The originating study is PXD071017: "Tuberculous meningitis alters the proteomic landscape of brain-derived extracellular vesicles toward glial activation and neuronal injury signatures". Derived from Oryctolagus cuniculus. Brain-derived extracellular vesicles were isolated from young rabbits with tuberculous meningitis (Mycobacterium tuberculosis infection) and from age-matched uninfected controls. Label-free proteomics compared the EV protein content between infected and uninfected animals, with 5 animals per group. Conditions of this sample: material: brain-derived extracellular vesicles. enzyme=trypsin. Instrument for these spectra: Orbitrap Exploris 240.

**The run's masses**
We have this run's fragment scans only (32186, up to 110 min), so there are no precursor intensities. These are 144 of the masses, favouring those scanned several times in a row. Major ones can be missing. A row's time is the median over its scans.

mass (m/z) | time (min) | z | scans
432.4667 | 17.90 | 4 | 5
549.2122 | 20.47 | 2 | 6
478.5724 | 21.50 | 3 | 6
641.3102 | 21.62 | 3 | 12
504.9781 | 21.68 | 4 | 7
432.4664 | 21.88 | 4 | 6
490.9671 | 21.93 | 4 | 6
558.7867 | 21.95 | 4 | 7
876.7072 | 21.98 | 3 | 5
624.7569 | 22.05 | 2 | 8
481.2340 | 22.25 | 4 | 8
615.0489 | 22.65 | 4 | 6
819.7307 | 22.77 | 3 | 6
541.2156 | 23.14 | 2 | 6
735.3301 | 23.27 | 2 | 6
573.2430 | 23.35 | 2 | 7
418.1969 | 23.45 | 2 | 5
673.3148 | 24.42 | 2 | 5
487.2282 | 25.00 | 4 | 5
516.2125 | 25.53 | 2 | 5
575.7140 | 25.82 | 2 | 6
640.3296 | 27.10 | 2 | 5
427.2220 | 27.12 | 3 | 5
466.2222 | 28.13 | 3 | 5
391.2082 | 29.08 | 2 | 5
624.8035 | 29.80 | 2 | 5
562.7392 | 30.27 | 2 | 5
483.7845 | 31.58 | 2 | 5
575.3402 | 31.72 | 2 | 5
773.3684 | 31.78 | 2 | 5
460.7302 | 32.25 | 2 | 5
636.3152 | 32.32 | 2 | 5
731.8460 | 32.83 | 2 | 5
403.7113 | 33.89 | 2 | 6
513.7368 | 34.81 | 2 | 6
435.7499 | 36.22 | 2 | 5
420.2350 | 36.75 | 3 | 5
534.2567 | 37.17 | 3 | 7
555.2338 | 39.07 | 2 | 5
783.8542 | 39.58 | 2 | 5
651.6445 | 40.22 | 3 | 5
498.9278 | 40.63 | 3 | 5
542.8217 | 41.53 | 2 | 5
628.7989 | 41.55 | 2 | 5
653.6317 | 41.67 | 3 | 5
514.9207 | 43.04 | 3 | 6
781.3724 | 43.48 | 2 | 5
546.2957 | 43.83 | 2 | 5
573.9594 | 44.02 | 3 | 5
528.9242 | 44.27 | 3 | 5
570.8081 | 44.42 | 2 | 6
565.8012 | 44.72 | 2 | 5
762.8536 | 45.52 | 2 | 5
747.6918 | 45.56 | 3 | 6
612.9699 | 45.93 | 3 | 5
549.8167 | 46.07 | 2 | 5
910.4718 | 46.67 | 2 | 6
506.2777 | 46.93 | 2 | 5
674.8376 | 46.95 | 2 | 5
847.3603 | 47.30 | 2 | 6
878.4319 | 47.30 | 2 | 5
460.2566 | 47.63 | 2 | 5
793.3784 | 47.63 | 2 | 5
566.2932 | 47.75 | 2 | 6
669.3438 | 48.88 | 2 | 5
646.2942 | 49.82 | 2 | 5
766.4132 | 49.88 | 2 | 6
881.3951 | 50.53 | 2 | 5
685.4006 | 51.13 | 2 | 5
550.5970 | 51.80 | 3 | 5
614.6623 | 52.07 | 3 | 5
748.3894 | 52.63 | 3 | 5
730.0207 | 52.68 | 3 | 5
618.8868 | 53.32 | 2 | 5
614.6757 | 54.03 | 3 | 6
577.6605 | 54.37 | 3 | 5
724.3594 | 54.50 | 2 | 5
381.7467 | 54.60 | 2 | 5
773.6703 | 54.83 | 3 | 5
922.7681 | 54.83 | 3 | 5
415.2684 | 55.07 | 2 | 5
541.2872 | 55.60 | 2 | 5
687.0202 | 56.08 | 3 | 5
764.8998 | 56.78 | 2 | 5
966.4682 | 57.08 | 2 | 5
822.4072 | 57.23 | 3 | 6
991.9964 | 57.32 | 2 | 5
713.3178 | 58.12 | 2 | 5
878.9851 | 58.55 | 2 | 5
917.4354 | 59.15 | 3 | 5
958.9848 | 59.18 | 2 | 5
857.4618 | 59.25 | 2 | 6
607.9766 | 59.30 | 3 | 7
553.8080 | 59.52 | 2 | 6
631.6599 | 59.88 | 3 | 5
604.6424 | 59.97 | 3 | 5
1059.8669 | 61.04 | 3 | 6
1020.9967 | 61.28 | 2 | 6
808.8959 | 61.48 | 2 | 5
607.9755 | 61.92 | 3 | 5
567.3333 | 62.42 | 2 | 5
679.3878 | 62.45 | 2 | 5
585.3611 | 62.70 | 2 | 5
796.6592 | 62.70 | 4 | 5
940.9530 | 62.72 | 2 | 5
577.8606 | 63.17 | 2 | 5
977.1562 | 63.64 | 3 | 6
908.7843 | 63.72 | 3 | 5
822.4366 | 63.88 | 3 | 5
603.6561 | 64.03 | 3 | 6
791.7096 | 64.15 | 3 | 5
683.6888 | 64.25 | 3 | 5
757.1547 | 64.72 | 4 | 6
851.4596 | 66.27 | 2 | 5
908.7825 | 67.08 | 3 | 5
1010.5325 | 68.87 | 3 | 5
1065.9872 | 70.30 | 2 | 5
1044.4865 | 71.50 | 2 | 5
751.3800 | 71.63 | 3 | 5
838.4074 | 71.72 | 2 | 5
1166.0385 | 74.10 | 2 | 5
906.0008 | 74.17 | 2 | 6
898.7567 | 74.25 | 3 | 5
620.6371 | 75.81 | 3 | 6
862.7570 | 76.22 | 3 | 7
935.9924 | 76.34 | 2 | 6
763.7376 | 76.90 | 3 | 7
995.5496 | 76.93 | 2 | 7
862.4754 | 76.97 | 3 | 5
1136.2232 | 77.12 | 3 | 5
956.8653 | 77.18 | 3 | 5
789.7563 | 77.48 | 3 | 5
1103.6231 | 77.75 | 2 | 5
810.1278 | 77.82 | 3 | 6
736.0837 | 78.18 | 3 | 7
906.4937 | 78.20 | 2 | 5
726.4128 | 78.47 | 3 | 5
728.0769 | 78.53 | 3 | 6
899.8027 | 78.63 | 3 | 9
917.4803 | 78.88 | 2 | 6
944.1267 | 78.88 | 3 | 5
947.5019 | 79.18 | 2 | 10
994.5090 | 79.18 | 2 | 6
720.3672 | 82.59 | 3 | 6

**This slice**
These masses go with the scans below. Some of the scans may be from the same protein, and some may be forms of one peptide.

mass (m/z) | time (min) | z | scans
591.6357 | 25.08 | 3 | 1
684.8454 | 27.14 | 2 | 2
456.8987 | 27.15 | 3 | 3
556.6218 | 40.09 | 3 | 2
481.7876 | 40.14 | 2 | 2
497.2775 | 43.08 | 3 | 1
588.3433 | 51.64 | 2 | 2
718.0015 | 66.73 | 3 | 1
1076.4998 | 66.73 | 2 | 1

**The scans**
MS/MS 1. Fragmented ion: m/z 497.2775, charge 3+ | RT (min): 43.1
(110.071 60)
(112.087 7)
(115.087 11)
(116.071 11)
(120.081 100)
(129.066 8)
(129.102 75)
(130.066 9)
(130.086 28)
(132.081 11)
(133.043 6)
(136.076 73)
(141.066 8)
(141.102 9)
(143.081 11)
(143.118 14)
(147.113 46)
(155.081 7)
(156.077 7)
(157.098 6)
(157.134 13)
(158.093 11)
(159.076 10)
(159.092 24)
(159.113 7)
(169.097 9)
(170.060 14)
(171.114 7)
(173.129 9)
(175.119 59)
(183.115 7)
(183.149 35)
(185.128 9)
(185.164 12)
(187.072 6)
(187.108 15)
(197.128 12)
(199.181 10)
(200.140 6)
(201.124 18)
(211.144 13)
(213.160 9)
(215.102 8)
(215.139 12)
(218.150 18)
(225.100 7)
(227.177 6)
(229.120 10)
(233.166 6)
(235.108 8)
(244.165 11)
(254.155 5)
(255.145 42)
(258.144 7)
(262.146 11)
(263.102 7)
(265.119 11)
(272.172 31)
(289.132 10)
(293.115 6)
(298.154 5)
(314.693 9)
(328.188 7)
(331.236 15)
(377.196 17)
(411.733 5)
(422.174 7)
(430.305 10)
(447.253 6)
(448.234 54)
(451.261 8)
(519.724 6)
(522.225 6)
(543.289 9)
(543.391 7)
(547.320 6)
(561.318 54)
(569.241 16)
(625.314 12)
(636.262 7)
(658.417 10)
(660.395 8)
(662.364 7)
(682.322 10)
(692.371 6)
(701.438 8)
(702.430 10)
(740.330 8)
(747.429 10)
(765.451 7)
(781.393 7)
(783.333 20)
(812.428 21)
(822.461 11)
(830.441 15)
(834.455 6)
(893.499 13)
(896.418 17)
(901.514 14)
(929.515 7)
Best hit: KREELSSVLAAMR
How sure: secure, 99%
Source protein: Large ribosomal subunit protein eL36 (RPL36, G1TTQ5)
What each peak is: 112.087: R-NH3 immonium, 158.093: y1-NH3, 175.119: y1, 289.132: y2-NH3, 377.196: y3, 448.234: y4, 543.289: b4, 561.318: y5, 660.395: y6, 747.429: y7, 812.428: b7-H2O, 830.441: b7, 834.455: y8, 901.514: a8, 929.515: b8
Looks chimeric with: WKDSDEADLVLAK, 3+, precursor 497.26. Ions: 147.113: y1, 218.150: y2, 331.236: y3, 430.305: y4, 543.391: y5, 658.417: y6

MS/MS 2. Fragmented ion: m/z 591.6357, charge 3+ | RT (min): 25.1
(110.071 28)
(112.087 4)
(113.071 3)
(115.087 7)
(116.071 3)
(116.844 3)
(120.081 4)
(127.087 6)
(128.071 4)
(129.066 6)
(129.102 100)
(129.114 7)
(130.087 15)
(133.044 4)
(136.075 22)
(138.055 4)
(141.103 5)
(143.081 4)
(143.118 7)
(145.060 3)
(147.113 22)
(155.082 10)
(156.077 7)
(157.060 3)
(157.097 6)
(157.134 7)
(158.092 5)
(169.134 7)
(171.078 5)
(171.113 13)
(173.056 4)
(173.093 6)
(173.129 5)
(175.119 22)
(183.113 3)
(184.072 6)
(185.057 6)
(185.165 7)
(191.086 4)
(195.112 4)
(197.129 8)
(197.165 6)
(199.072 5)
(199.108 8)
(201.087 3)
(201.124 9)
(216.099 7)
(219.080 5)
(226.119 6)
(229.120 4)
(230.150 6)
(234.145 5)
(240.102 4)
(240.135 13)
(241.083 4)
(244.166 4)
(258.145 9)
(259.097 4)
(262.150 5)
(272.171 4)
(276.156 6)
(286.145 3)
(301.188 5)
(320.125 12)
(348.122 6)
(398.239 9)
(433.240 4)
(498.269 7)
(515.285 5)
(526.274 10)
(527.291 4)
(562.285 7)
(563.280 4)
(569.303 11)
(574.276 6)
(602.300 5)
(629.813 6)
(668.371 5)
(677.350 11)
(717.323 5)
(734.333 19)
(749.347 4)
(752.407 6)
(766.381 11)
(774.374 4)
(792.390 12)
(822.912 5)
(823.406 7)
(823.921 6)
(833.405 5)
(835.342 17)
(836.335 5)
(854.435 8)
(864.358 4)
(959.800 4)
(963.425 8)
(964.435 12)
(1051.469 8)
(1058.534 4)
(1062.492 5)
Best hit: KLDGTPVVKGDEEEEK
How sure: probable, 90%
Source protein: Dynein axonemal light chain 1 (DNAL1, G1SSQ9)
What each peak is: 129.102: y1-H2O, 130.087: y1-NH3, 147.113: y1, 199.108: b4-NH3²⁺, 258.145: b5²⁺, 276.156: y2, 515.285: b5, 629.813: y11²⁺, 822.912: y15²⁺, 835.342: y7, 963.425: y8, 1062.492: y9

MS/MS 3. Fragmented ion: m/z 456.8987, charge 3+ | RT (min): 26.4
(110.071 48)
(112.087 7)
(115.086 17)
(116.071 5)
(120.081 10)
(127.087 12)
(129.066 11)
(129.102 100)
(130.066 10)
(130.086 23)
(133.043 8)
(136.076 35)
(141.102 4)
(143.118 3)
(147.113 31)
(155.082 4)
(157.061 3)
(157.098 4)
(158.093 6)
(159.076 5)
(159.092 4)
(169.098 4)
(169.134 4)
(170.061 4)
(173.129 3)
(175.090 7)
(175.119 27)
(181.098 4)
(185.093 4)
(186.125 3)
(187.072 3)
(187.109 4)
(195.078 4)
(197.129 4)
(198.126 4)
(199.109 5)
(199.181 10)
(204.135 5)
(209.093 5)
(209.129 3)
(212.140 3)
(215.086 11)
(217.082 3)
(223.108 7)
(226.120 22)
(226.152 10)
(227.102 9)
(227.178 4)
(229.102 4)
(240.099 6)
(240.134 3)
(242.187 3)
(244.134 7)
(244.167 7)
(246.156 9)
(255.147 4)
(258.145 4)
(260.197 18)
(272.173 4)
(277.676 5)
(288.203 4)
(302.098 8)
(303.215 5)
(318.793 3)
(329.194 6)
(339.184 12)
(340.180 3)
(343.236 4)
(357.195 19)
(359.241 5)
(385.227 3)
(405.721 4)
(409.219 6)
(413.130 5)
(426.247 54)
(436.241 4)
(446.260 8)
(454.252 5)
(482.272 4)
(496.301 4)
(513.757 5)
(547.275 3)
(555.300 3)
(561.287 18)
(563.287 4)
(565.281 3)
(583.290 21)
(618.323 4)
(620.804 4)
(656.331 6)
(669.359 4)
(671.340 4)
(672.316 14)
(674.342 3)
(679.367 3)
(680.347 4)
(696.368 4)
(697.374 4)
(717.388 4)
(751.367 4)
Best hit: KPMPEPQDGELK
How sure: secure, 99%
Source protein: Vesicle amine transport 1 like (VAT1L, A0A5F9CT56)
What each peak is: 129.102: y1-H2O, 130.086: y1-NH3, 147.113: y1, 209.129: b2-NH3, 226.152: b2, 242.187: y2-H2O, 260.197: y2, 302.098: internal DGE, 339.184: b3-H2O, 357.195: b3, 436.241: b4-H2O, 446.260: y4, 454.252: b4, 555.300: a5, 561.287: y5, 565.281: b5-H2O, 583.290: b5, 620.804: y11²⁺, 671.340: y6-H2O, 672.316: y6-NH3, 680.347: b6

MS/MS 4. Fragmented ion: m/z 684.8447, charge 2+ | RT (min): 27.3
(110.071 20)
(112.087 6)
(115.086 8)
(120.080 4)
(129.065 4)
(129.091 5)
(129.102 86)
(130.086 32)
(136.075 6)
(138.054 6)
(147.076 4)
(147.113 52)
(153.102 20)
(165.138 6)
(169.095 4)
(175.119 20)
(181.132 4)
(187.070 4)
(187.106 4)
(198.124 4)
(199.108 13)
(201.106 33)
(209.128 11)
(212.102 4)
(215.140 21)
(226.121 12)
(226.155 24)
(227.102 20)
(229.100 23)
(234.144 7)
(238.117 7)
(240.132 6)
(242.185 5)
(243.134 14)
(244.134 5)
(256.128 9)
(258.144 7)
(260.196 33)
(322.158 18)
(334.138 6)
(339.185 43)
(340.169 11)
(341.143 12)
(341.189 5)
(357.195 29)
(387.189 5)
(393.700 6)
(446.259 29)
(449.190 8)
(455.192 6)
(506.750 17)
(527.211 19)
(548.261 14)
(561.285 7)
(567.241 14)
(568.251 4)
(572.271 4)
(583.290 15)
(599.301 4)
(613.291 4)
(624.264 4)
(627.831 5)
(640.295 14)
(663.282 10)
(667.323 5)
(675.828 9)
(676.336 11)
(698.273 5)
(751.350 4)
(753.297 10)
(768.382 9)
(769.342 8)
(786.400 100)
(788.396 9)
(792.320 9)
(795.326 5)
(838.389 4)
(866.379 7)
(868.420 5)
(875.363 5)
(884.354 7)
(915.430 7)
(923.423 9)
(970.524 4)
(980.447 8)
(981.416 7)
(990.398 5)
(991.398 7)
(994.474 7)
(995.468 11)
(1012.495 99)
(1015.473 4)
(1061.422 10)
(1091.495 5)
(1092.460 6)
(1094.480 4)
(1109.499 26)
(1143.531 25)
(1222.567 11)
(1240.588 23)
Same neutral mass as scan 3, in a different charge state. Recurring here: that scan's b2, b3, b5, y1, y2, y4 and y5.
Best hit: KPMPEPQDGELK
How sure: secure, 99%
Source protein: Vesicle amine transport 1 like (VAT1L, A0A5F9CT56)
What each peak is: 129.102: y1-H2O, 130.086: y1-NH3, 147.113: y1, 187.070: internal GE, 199.108: internal PE-CO, 201.106: internal PM-CO, 209.128: b2-NH3, 215.140: internal EL-CO, 226.155: b2, 227.102: internal PE, 229.100: internal PM, 242.185: y2-H2O, 243.134: internal EL, 260.196: y2, 339.185: b3-H2O, 340.169: b3-NH3, 341.143: internal PQD, 357.195: b3, 393.700: y7²⁺, 446.259: y4, 455.192: internal PMPE, 506.750: y9²⁺, 527.211: internal PQDGE, 561.285: y5, 567.241: internal PEPQD, 572.271: y10²⁺, 583.290: b5, 624.264: internal PEPQDG, 640.295: internal PQDGEL, 675.828: parent-H2O²⁺, 676.336: parent-NH3²⁺, 768.382: y7-H2O, 786.400: y7, 915.430: y8, 923.423: b8, 980.447: b9, 994.474: y9-H2O, 995.468: y9-NH3, 1012.495: y9, 1091.495: b10-H2O, 1092.460: b10-NH3, 1109.499: b10, 1143.531: y10, 1222.567: b11, 1240.588: y11

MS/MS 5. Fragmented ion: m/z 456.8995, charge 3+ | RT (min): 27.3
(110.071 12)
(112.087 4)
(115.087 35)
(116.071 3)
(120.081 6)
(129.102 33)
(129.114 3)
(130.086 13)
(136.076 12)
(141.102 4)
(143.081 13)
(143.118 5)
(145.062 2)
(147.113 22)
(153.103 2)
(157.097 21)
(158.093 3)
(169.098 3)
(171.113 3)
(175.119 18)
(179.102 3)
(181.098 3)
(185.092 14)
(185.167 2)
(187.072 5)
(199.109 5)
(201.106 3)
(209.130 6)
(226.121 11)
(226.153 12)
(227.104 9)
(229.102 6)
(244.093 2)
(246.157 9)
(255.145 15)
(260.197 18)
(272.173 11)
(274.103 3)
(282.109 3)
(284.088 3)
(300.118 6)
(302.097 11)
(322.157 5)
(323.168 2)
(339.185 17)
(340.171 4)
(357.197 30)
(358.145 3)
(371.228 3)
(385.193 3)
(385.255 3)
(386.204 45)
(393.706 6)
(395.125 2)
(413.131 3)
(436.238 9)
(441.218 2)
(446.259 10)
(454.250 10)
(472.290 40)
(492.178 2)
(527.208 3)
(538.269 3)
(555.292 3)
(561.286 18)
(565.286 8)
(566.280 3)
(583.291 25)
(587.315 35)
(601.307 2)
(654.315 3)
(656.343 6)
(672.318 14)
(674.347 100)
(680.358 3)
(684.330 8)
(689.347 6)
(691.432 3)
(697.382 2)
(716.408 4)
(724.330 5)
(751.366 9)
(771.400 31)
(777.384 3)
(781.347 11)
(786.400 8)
Same neutral mass as scan 4, at another charge and at about the same time. Shared peaks include that scan's b3, b5, y1, y2, y4, y5, y7 and y7²⁺.
Best hit: KPMPEPQDGELK
How sure: secure, 99%
Source protein: Vesicle amine transport 1 like (VAT1L, A0A5F9CT56)
What each peak is: 129.102: y1-H2O, 130.086: y1-NH3, 147.113: y1, 179.102: b3²⁺, 209.130: b2-NH3, 226.153: b2, 260.197: y2, 284.088: internal DGE-H2O, 302.097: internal DGE, 339.185: b3-H2O, 340.171: b3-NH3, 357.197: b3, 358.145: internal MPE, 371.228: y3-H2O, 385.193: y7-NH3²⁺, 393.706: y7²⁺, 436.238: b4-H2O, 446.259: y4, 454.250: b4, 527.208: internal PQDGE, 561.286: y5, 565.286: b5-H2O, 583.291: b5, 672.318: y6-NH3, 689.347: y6, 786.400: y7

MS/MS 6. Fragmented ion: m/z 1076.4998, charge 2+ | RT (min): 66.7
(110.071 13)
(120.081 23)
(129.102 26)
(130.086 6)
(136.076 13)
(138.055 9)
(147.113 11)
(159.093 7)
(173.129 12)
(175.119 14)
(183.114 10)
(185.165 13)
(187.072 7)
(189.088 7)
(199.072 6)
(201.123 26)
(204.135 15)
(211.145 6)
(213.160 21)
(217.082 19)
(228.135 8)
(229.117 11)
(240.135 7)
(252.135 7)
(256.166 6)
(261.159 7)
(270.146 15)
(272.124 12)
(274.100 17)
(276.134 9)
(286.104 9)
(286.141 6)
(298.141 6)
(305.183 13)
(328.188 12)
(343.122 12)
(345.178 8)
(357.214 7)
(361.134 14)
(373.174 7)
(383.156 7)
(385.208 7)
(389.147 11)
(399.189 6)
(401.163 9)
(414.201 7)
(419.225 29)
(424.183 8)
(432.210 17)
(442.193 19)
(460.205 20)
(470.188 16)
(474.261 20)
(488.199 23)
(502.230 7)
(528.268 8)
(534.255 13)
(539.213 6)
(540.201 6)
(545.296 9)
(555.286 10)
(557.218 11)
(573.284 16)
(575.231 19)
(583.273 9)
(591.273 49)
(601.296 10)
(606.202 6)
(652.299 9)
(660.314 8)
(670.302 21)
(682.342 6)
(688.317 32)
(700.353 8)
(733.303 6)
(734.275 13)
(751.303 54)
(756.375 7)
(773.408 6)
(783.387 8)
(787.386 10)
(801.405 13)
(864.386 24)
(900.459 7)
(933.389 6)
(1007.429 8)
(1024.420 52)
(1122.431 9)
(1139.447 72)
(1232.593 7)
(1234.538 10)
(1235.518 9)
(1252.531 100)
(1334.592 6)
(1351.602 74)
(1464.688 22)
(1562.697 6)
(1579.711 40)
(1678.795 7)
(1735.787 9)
Best hit: ISSEGVDIVLDC(cam)LC(cam)GDNTGK
How sure: secure, 99%
Source protein: Vesicle amine transport 1 like (VAT1L, A0A5F9CT56)
What each peak is: 129.102: y1-H2O, 130.086: y1-NH3, 147.113: y1, 173.129: a2, 183.114: b2-H2O, 185.165: internal IV-CO, 187.072: internal EG, 189.088: internal SE-CO, 199.072: internal SE-H2O, 201.123: b2, 204.135: y2, 213.160: internal IV, 217.082: internal SE, 229.117: internal DI, 270.146: b3-H2O, 272.124: internal GVD, 286.141: internal EGV, 305.183: y3, 328.188: internal VDI, 361.134: internal SSEG, 373.174: internal SEGV, 385.208: internal GVDI, 389.147: internal LDC(cam), 399.189: b4-H2O, 419.225: y4, 502.230: internal LDC(cam)L, 534.255: y5, 545.296: a6, 573.284: b6, 591.273: y6, 670.302: b7-H2O, 688.317: b7, 733.303: y7-H2O, 734.275: y7-NH3, 751.303: y7, 773.408: a8, 783.387: b8-H2O, 801.405: b8, 864.386: y8, 900.459: b9, 1024.420: y9, 1122.431: y10-NH3, 1139.447: y10, 1235.518: y11-NH3, 1252.531: y11, 1351.602: y12, 1464.688: y13, 1562.697: y14-NH3, 1579.711: y14, 1678.795: y15, 1735.787: y16

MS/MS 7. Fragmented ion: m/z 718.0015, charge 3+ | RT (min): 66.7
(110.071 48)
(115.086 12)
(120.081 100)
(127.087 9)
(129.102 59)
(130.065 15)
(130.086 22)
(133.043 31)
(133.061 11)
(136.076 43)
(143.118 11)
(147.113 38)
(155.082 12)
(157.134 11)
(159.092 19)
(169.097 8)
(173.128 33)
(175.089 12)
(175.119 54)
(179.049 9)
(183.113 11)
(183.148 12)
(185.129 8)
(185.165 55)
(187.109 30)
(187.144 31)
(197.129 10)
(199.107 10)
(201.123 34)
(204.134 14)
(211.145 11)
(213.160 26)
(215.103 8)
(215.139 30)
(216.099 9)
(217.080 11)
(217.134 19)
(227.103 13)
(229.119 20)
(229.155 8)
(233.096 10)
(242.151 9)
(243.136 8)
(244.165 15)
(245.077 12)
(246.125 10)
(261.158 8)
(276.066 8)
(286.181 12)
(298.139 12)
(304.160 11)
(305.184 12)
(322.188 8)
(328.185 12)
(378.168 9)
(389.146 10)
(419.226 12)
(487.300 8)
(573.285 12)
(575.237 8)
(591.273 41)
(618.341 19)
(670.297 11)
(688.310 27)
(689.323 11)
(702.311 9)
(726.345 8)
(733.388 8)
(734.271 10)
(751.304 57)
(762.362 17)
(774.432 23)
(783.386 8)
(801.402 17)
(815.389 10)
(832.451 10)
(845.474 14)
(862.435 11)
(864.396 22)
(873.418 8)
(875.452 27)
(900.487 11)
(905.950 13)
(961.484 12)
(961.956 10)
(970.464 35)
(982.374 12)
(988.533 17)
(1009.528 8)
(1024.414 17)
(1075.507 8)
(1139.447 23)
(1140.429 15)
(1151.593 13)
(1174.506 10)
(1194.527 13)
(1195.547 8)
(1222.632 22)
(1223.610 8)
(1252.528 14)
Same neutral mass as scan 6, in a different charge state and at about the same time. The peaks in common include that scan's y3, y4, y6, y7, y8, y9, y10 and y11.
Best hit: ISSEGVDIVLDC(cam)LC(cam)GDNTGK
How sure: secure, 99%
Source protein: Vesicle amine transport 1 like (VAT1L, A0A5F9CT56)
What each peak is: 129.102: y1-H2O, 130.086: y1-NH3, 133.043: C(cam) immonium, 147.113: y1, 173.128: a2, 183.113: b2-H2O, 187.109: y2-NH3, 201.123: b2, 204.134: y2, 305.184: y3, 328.185: internal VDI, 389.146: internal LDC(cam), 419.226: y4, 573.285: b6, 591.273: y6, 670.297: b7-H2O, 688.310: b7, 734.271: y7-NH3, 751.304: y7, 783.386: b8-H2O, 801.402: b8, 864.396: y8, 1024.414: y9, 1139.447: y10, 1252.528: y11
Looks chimeric with: TLAYIITELDER, 2+, precursor 718.88. Ions: 175.119: y1, 215.139: b2, 304.160: y2, 762.362: y6, 875.452: y7, 988.533: y8, 1151.593: y9, 1222.632: y10

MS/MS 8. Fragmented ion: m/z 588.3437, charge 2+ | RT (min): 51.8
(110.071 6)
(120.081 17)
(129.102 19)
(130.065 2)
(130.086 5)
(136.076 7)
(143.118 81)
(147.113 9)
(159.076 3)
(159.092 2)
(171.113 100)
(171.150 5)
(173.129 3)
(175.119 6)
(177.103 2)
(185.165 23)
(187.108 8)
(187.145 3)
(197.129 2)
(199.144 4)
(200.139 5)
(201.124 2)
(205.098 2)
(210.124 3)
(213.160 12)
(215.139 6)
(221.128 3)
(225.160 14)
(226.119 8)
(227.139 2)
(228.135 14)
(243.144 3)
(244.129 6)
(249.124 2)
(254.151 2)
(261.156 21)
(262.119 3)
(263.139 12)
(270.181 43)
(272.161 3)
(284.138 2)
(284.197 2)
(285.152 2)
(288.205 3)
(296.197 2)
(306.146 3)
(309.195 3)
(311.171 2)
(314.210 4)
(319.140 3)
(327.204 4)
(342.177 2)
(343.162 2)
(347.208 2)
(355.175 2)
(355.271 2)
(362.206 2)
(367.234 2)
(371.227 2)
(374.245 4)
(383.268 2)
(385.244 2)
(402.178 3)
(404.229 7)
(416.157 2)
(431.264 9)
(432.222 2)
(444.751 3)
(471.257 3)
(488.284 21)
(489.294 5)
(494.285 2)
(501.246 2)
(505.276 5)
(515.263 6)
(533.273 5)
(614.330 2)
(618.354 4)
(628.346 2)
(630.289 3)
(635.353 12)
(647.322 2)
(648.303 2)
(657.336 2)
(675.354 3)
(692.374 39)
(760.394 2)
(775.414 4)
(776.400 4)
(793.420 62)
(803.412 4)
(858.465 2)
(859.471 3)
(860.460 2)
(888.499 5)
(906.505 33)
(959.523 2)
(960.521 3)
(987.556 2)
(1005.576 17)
Best hit: AVVLTGFGGLNK
How sure: secure, 99%
Source protein: Vesicle amine transport 1 like (VAT1L, A0A5F9CT56)
What each peak is: 120.081: F immonium, 129.102: y1-H2O, 130.086: y1-NH3, 143.118: a2, 147.113: y1, 159.076: internal TG, 171.113: b2, 171.150: internal VV-CO, 177.103: internal GF-CO, 185.165: internal VL-CO, 187.145: internal LT-CO, 197.129: internal LT-H2O, 199.144: internal VV, 200.139: internal LN-CO, 205.098: internal GF, 213.160: internal VL, 215.139: internal LT, 228.135: internal LN, 243.144: y2-H2O, 244.129: y2-NH3, 254.151: internal LTG-H2O, 261.156: y2, 262.119: internal GFG, 270.181: b3, 272.161: internal LTG, 296.197: internal VLT-H2O, 306.146: internal TGF, 314.210: internal VLT, 319.140: internal GFGG, 342.177: internal GGLN, 355.271: a4, 371.227: internal VLTG, 383.268: b4, 431.264: y4, 444.751: y9-H2O²⁺, 471.257: y5-NH3, 488.284: y5, 494.285: y10-H2O²⁺, 635.353: y6, 675.354: y7-NH3, 692.374: y7, 775.414: y8-H2O, 776.400: y8-NH3, 793.420: y8, 888.499: y9-H2O, 906.505: y9, 987.556: y10-H2O, 1005.576: y10

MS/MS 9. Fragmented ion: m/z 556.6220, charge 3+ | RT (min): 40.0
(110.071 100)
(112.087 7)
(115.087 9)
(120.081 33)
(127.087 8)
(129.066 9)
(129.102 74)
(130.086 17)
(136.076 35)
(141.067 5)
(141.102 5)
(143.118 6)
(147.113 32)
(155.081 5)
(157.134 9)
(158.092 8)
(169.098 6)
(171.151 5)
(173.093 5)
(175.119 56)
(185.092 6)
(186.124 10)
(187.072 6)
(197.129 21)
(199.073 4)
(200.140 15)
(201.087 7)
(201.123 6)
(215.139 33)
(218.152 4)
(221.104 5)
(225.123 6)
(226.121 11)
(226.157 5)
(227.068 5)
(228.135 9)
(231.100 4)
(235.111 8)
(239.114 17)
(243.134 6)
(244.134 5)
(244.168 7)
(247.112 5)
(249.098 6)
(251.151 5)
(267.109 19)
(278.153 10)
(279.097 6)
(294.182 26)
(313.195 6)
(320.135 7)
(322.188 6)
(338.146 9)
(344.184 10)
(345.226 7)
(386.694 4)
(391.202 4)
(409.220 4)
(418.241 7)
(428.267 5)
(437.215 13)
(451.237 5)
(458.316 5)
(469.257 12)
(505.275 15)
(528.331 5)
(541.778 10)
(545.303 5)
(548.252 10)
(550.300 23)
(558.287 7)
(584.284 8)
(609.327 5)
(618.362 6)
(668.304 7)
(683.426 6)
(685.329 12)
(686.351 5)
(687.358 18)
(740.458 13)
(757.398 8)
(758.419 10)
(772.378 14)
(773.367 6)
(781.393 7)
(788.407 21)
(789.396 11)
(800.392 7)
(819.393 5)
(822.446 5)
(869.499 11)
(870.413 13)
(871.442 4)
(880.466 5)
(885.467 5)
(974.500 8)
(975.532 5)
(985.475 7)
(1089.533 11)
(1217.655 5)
Best hit: HEAIKDSVTHLFDR
How sure: secure, 99%
Source protein: Vesicle amine transport 1 like (VAT1L, A0A5F9CT56)
What each peak is: 110.071: H immonium, 112.087: R-NH3 immonium, 120.081: F immonium, 158.092: y1-NH3, 175.119: y1, 226.121: b4²⁺, 239.114: a2, 249.098: b2-H2O, 267.109: b2, 320.135: b3-H2O, 338.146: b3, 344.184: y5²⁺, 391.202: b7²⁺, 437.215: y3, 451.237: b4, 550.300: y4, 609.327: y10²⁺, 687.358: y5, 757.398: y13-NH3²⁺, 781.393: b7, 788.407: y6, 880.466: b8, 974.500: y8, 1089.533: y9

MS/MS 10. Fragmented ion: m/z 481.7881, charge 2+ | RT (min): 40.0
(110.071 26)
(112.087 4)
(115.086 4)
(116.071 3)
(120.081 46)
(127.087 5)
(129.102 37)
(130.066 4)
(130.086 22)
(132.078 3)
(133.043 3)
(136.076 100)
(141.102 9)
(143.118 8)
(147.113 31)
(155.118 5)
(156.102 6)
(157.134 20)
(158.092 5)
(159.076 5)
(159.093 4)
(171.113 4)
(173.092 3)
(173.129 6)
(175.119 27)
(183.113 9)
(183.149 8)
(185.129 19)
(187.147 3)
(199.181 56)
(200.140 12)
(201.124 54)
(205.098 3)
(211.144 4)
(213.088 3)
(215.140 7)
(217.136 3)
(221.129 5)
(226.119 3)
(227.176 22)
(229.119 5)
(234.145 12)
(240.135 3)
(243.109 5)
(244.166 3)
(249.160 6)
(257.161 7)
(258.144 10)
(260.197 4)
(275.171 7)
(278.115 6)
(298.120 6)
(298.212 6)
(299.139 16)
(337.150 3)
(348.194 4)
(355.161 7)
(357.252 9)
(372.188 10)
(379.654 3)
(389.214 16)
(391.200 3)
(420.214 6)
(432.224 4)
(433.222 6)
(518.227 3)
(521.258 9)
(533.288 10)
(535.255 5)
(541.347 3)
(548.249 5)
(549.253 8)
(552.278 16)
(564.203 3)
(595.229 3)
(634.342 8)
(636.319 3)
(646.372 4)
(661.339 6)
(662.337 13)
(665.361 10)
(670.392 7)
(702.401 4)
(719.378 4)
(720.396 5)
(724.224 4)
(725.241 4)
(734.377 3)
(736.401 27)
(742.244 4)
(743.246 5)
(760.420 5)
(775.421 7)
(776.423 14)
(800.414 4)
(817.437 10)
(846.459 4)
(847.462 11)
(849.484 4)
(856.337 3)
Best hit: LLALYNQK
How sure: secure, 99%
Source protein: Vesicle amine transport 1 like (VAT1L, A0A5F9CT56)
What each peak is: 129.102: y1-H2O, 130.086: y1-NH3, 136.076: Y immonium, 147.113: y1, 199.181: a2, 227.176: b2, 257.161: y2-H2O, 258.144: y2-NH3, 275.171: y2, 298.212: b3, 348.194: internal ALY, 372.188: y3-NH3, 389.214: y3, 391.200: internal LYN, 535.255: y4-NH3, 552.278: y4, 665.361: y5, 670.392: b6-H2O, 719.378: y6-NH3, 736.401: y6, 849.484: y7
Looks chimeric with: FGNIC(cam)VVR, 2+, precursor 482.76. Ions: 175.119: y1, 205.098: b2, 432.224: b4, 533.288: y4, 646.372: y5, 817.437: y7

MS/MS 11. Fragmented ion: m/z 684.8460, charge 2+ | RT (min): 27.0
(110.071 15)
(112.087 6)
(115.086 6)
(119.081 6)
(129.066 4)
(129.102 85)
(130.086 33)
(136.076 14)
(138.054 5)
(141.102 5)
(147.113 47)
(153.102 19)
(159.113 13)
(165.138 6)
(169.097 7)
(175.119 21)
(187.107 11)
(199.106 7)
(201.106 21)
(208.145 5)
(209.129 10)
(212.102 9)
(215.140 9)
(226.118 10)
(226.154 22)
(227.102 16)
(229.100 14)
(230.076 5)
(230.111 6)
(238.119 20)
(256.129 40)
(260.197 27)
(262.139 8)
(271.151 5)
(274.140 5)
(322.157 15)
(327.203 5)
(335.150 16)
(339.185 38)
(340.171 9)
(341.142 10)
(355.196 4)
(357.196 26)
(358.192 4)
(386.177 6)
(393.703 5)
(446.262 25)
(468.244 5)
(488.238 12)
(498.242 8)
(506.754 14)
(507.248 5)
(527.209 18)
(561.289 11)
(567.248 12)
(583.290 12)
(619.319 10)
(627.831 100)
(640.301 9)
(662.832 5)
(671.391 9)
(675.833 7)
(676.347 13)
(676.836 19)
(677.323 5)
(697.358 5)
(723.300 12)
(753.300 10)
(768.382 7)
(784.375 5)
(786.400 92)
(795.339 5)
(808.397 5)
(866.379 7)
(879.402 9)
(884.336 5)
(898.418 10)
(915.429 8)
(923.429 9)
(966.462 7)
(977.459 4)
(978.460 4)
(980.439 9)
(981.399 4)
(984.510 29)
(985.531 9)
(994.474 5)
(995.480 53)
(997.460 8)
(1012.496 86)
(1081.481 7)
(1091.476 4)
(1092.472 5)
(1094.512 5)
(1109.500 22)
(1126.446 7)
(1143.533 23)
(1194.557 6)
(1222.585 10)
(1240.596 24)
The same neutral mass as scan 5, in a different charge state and at about the same time. Shared peaks include that scan's b3, b5, y1, y2, y4, y5, y7 and y7²⁺.
Best hit: KPMPEPQDGELK
How sure: secure, 99%
Source protein: Vesicle amine transport 1 like (VAT1L, A0A5F9CT56)
What each peak is: 129.102: y1-H2O, 130.086: y1-NH3, 147.113: y1, 199.106: internal PE-CO, 201.106: internal PM-CO, 208.145: b2-H2O, 209.129: b2-NH3, 226.118: internal PQ, 226.154: b2, 227.102: internal PE, 229.100: internal PM, 260.197: y2, 339.185: b3-H2O, 340.171: b3-NH3, 357.196: b3, 393.703: y7²⁺, 446.262: y4, 498.242: y9-NH3²⁺, 506.754: y9²⁺, 527.209: internal PQDGE, 561.289: y5, 583.290: b5, 675.833: parent-H2O²⁺, 768.382: y7-H2O, 786.400: y7, 808.397: b7, 898.418: y8-NH3, 923.429: b8, 980.439: b9, 994.474: y9-H2O, 995.480: y9-NH3, 1012.496: y9, 1091.476: b10-H2O, 1092.472: b10-NH3, 1109.500: b10, 1143.533: y10, 1222.585: b11, 1240.596: y11

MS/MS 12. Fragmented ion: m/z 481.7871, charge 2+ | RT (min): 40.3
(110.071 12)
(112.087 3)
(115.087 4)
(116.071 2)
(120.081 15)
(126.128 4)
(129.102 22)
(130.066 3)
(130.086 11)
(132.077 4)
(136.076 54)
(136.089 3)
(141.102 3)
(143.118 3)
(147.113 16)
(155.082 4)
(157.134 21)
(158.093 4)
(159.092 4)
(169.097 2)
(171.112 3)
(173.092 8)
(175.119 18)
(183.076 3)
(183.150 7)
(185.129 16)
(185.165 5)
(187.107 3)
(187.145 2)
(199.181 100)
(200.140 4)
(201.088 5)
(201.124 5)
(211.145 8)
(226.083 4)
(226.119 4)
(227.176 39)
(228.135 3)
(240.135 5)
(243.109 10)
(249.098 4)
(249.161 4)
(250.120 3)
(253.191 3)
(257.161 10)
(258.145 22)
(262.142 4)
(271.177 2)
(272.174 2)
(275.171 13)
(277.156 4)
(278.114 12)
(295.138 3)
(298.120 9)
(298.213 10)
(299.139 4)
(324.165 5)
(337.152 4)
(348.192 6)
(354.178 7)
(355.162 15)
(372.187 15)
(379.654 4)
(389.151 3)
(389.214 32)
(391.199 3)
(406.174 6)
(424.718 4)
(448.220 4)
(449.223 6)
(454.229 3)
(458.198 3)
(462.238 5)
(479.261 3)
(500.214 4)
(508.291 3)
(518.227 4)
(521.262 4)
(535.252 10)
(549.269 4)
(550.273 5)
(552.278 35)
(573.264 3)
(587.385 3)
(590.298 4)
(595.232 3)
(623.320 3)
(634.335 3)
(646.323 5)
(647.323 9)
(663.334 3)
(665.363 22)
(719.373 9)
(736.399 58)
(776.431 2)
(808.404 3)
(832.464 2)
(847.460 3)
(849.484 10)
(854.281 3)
Same precursor as scan 10 and at about the same time. Shared peaks include scan 10's b3, y1, y2, y3, y4, y5, y6 and y7.
Best hit: LLALYNQK
How sure: secure, 99%
Source protein: Vesicle amine transport 1 like (VAT1L, A0A5F9CT56)
What each peak is: 129.102: y1-H2O, 130.086: y1-NH3, 136.076: Y immonium, 147.113: y1, 157.134: internal LA-CO, 185.129: internal LA, 199.181: a2, 227.176: b2, 243.109: internal NQ, 249.161: internal LY-CO, 250.120: internal YN-CO, 257.161: y2-H2O, 258.145: y2-NH3, 275.171: y2, 277.156: internal LY, 278.114: internal YN, 298.213: b3, 348.192: internal ALY, 372.187: y3-NH3, 389.214: y3, 391.199: internal LYN, 406.174: internal YNQ, 462.238: internal ALYN, 535.252: y4-NH3, 552.278: y4, 665.363: y5, 719.373: y6-NH3, 736.399: y6, 832.464: y7-NH3, 849.484: y7

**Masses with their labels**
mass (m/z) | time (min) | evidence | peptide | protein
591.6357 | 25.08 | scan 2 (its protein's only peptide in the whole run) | KLDGTPVVKGDEEEEK | DNAL1 (rests on one peptide)
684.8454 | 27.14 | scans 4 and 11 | KPMPEPQDGELK | VAT1L
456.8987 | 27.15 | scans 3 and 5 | KPMPEPQDGELK | VAT1L
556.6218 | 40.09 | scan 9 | HEAIKDSVTHLFDR | VAT1L
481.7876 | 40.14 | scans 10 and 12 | LLALYNQK | VAT1L
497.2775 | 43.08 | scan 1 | KREELSSVLAAMR | RPL36
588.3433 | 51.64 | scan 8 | AVVLTGFGGLNK | VAT1L
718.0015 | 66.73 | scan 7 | ISSEGVDIVLDC(cam)LC(cam)GDNTGK | VAT1L
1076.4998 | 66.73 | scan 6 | ISSEGVDIVLDC(cam)LC(cam)GDNTGK | VAT1L

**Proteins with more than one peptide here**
- Scans 3, 4, 5, 6, 7, 8, 9, 10, 11 and 12: 5 peptides of Vesicle amine transport 1 like (VAT1L, A0A5F9CT56). These scans cover residues 44-55, 61-72, 218-231, 242-261 and 338-345 of its 429 residues.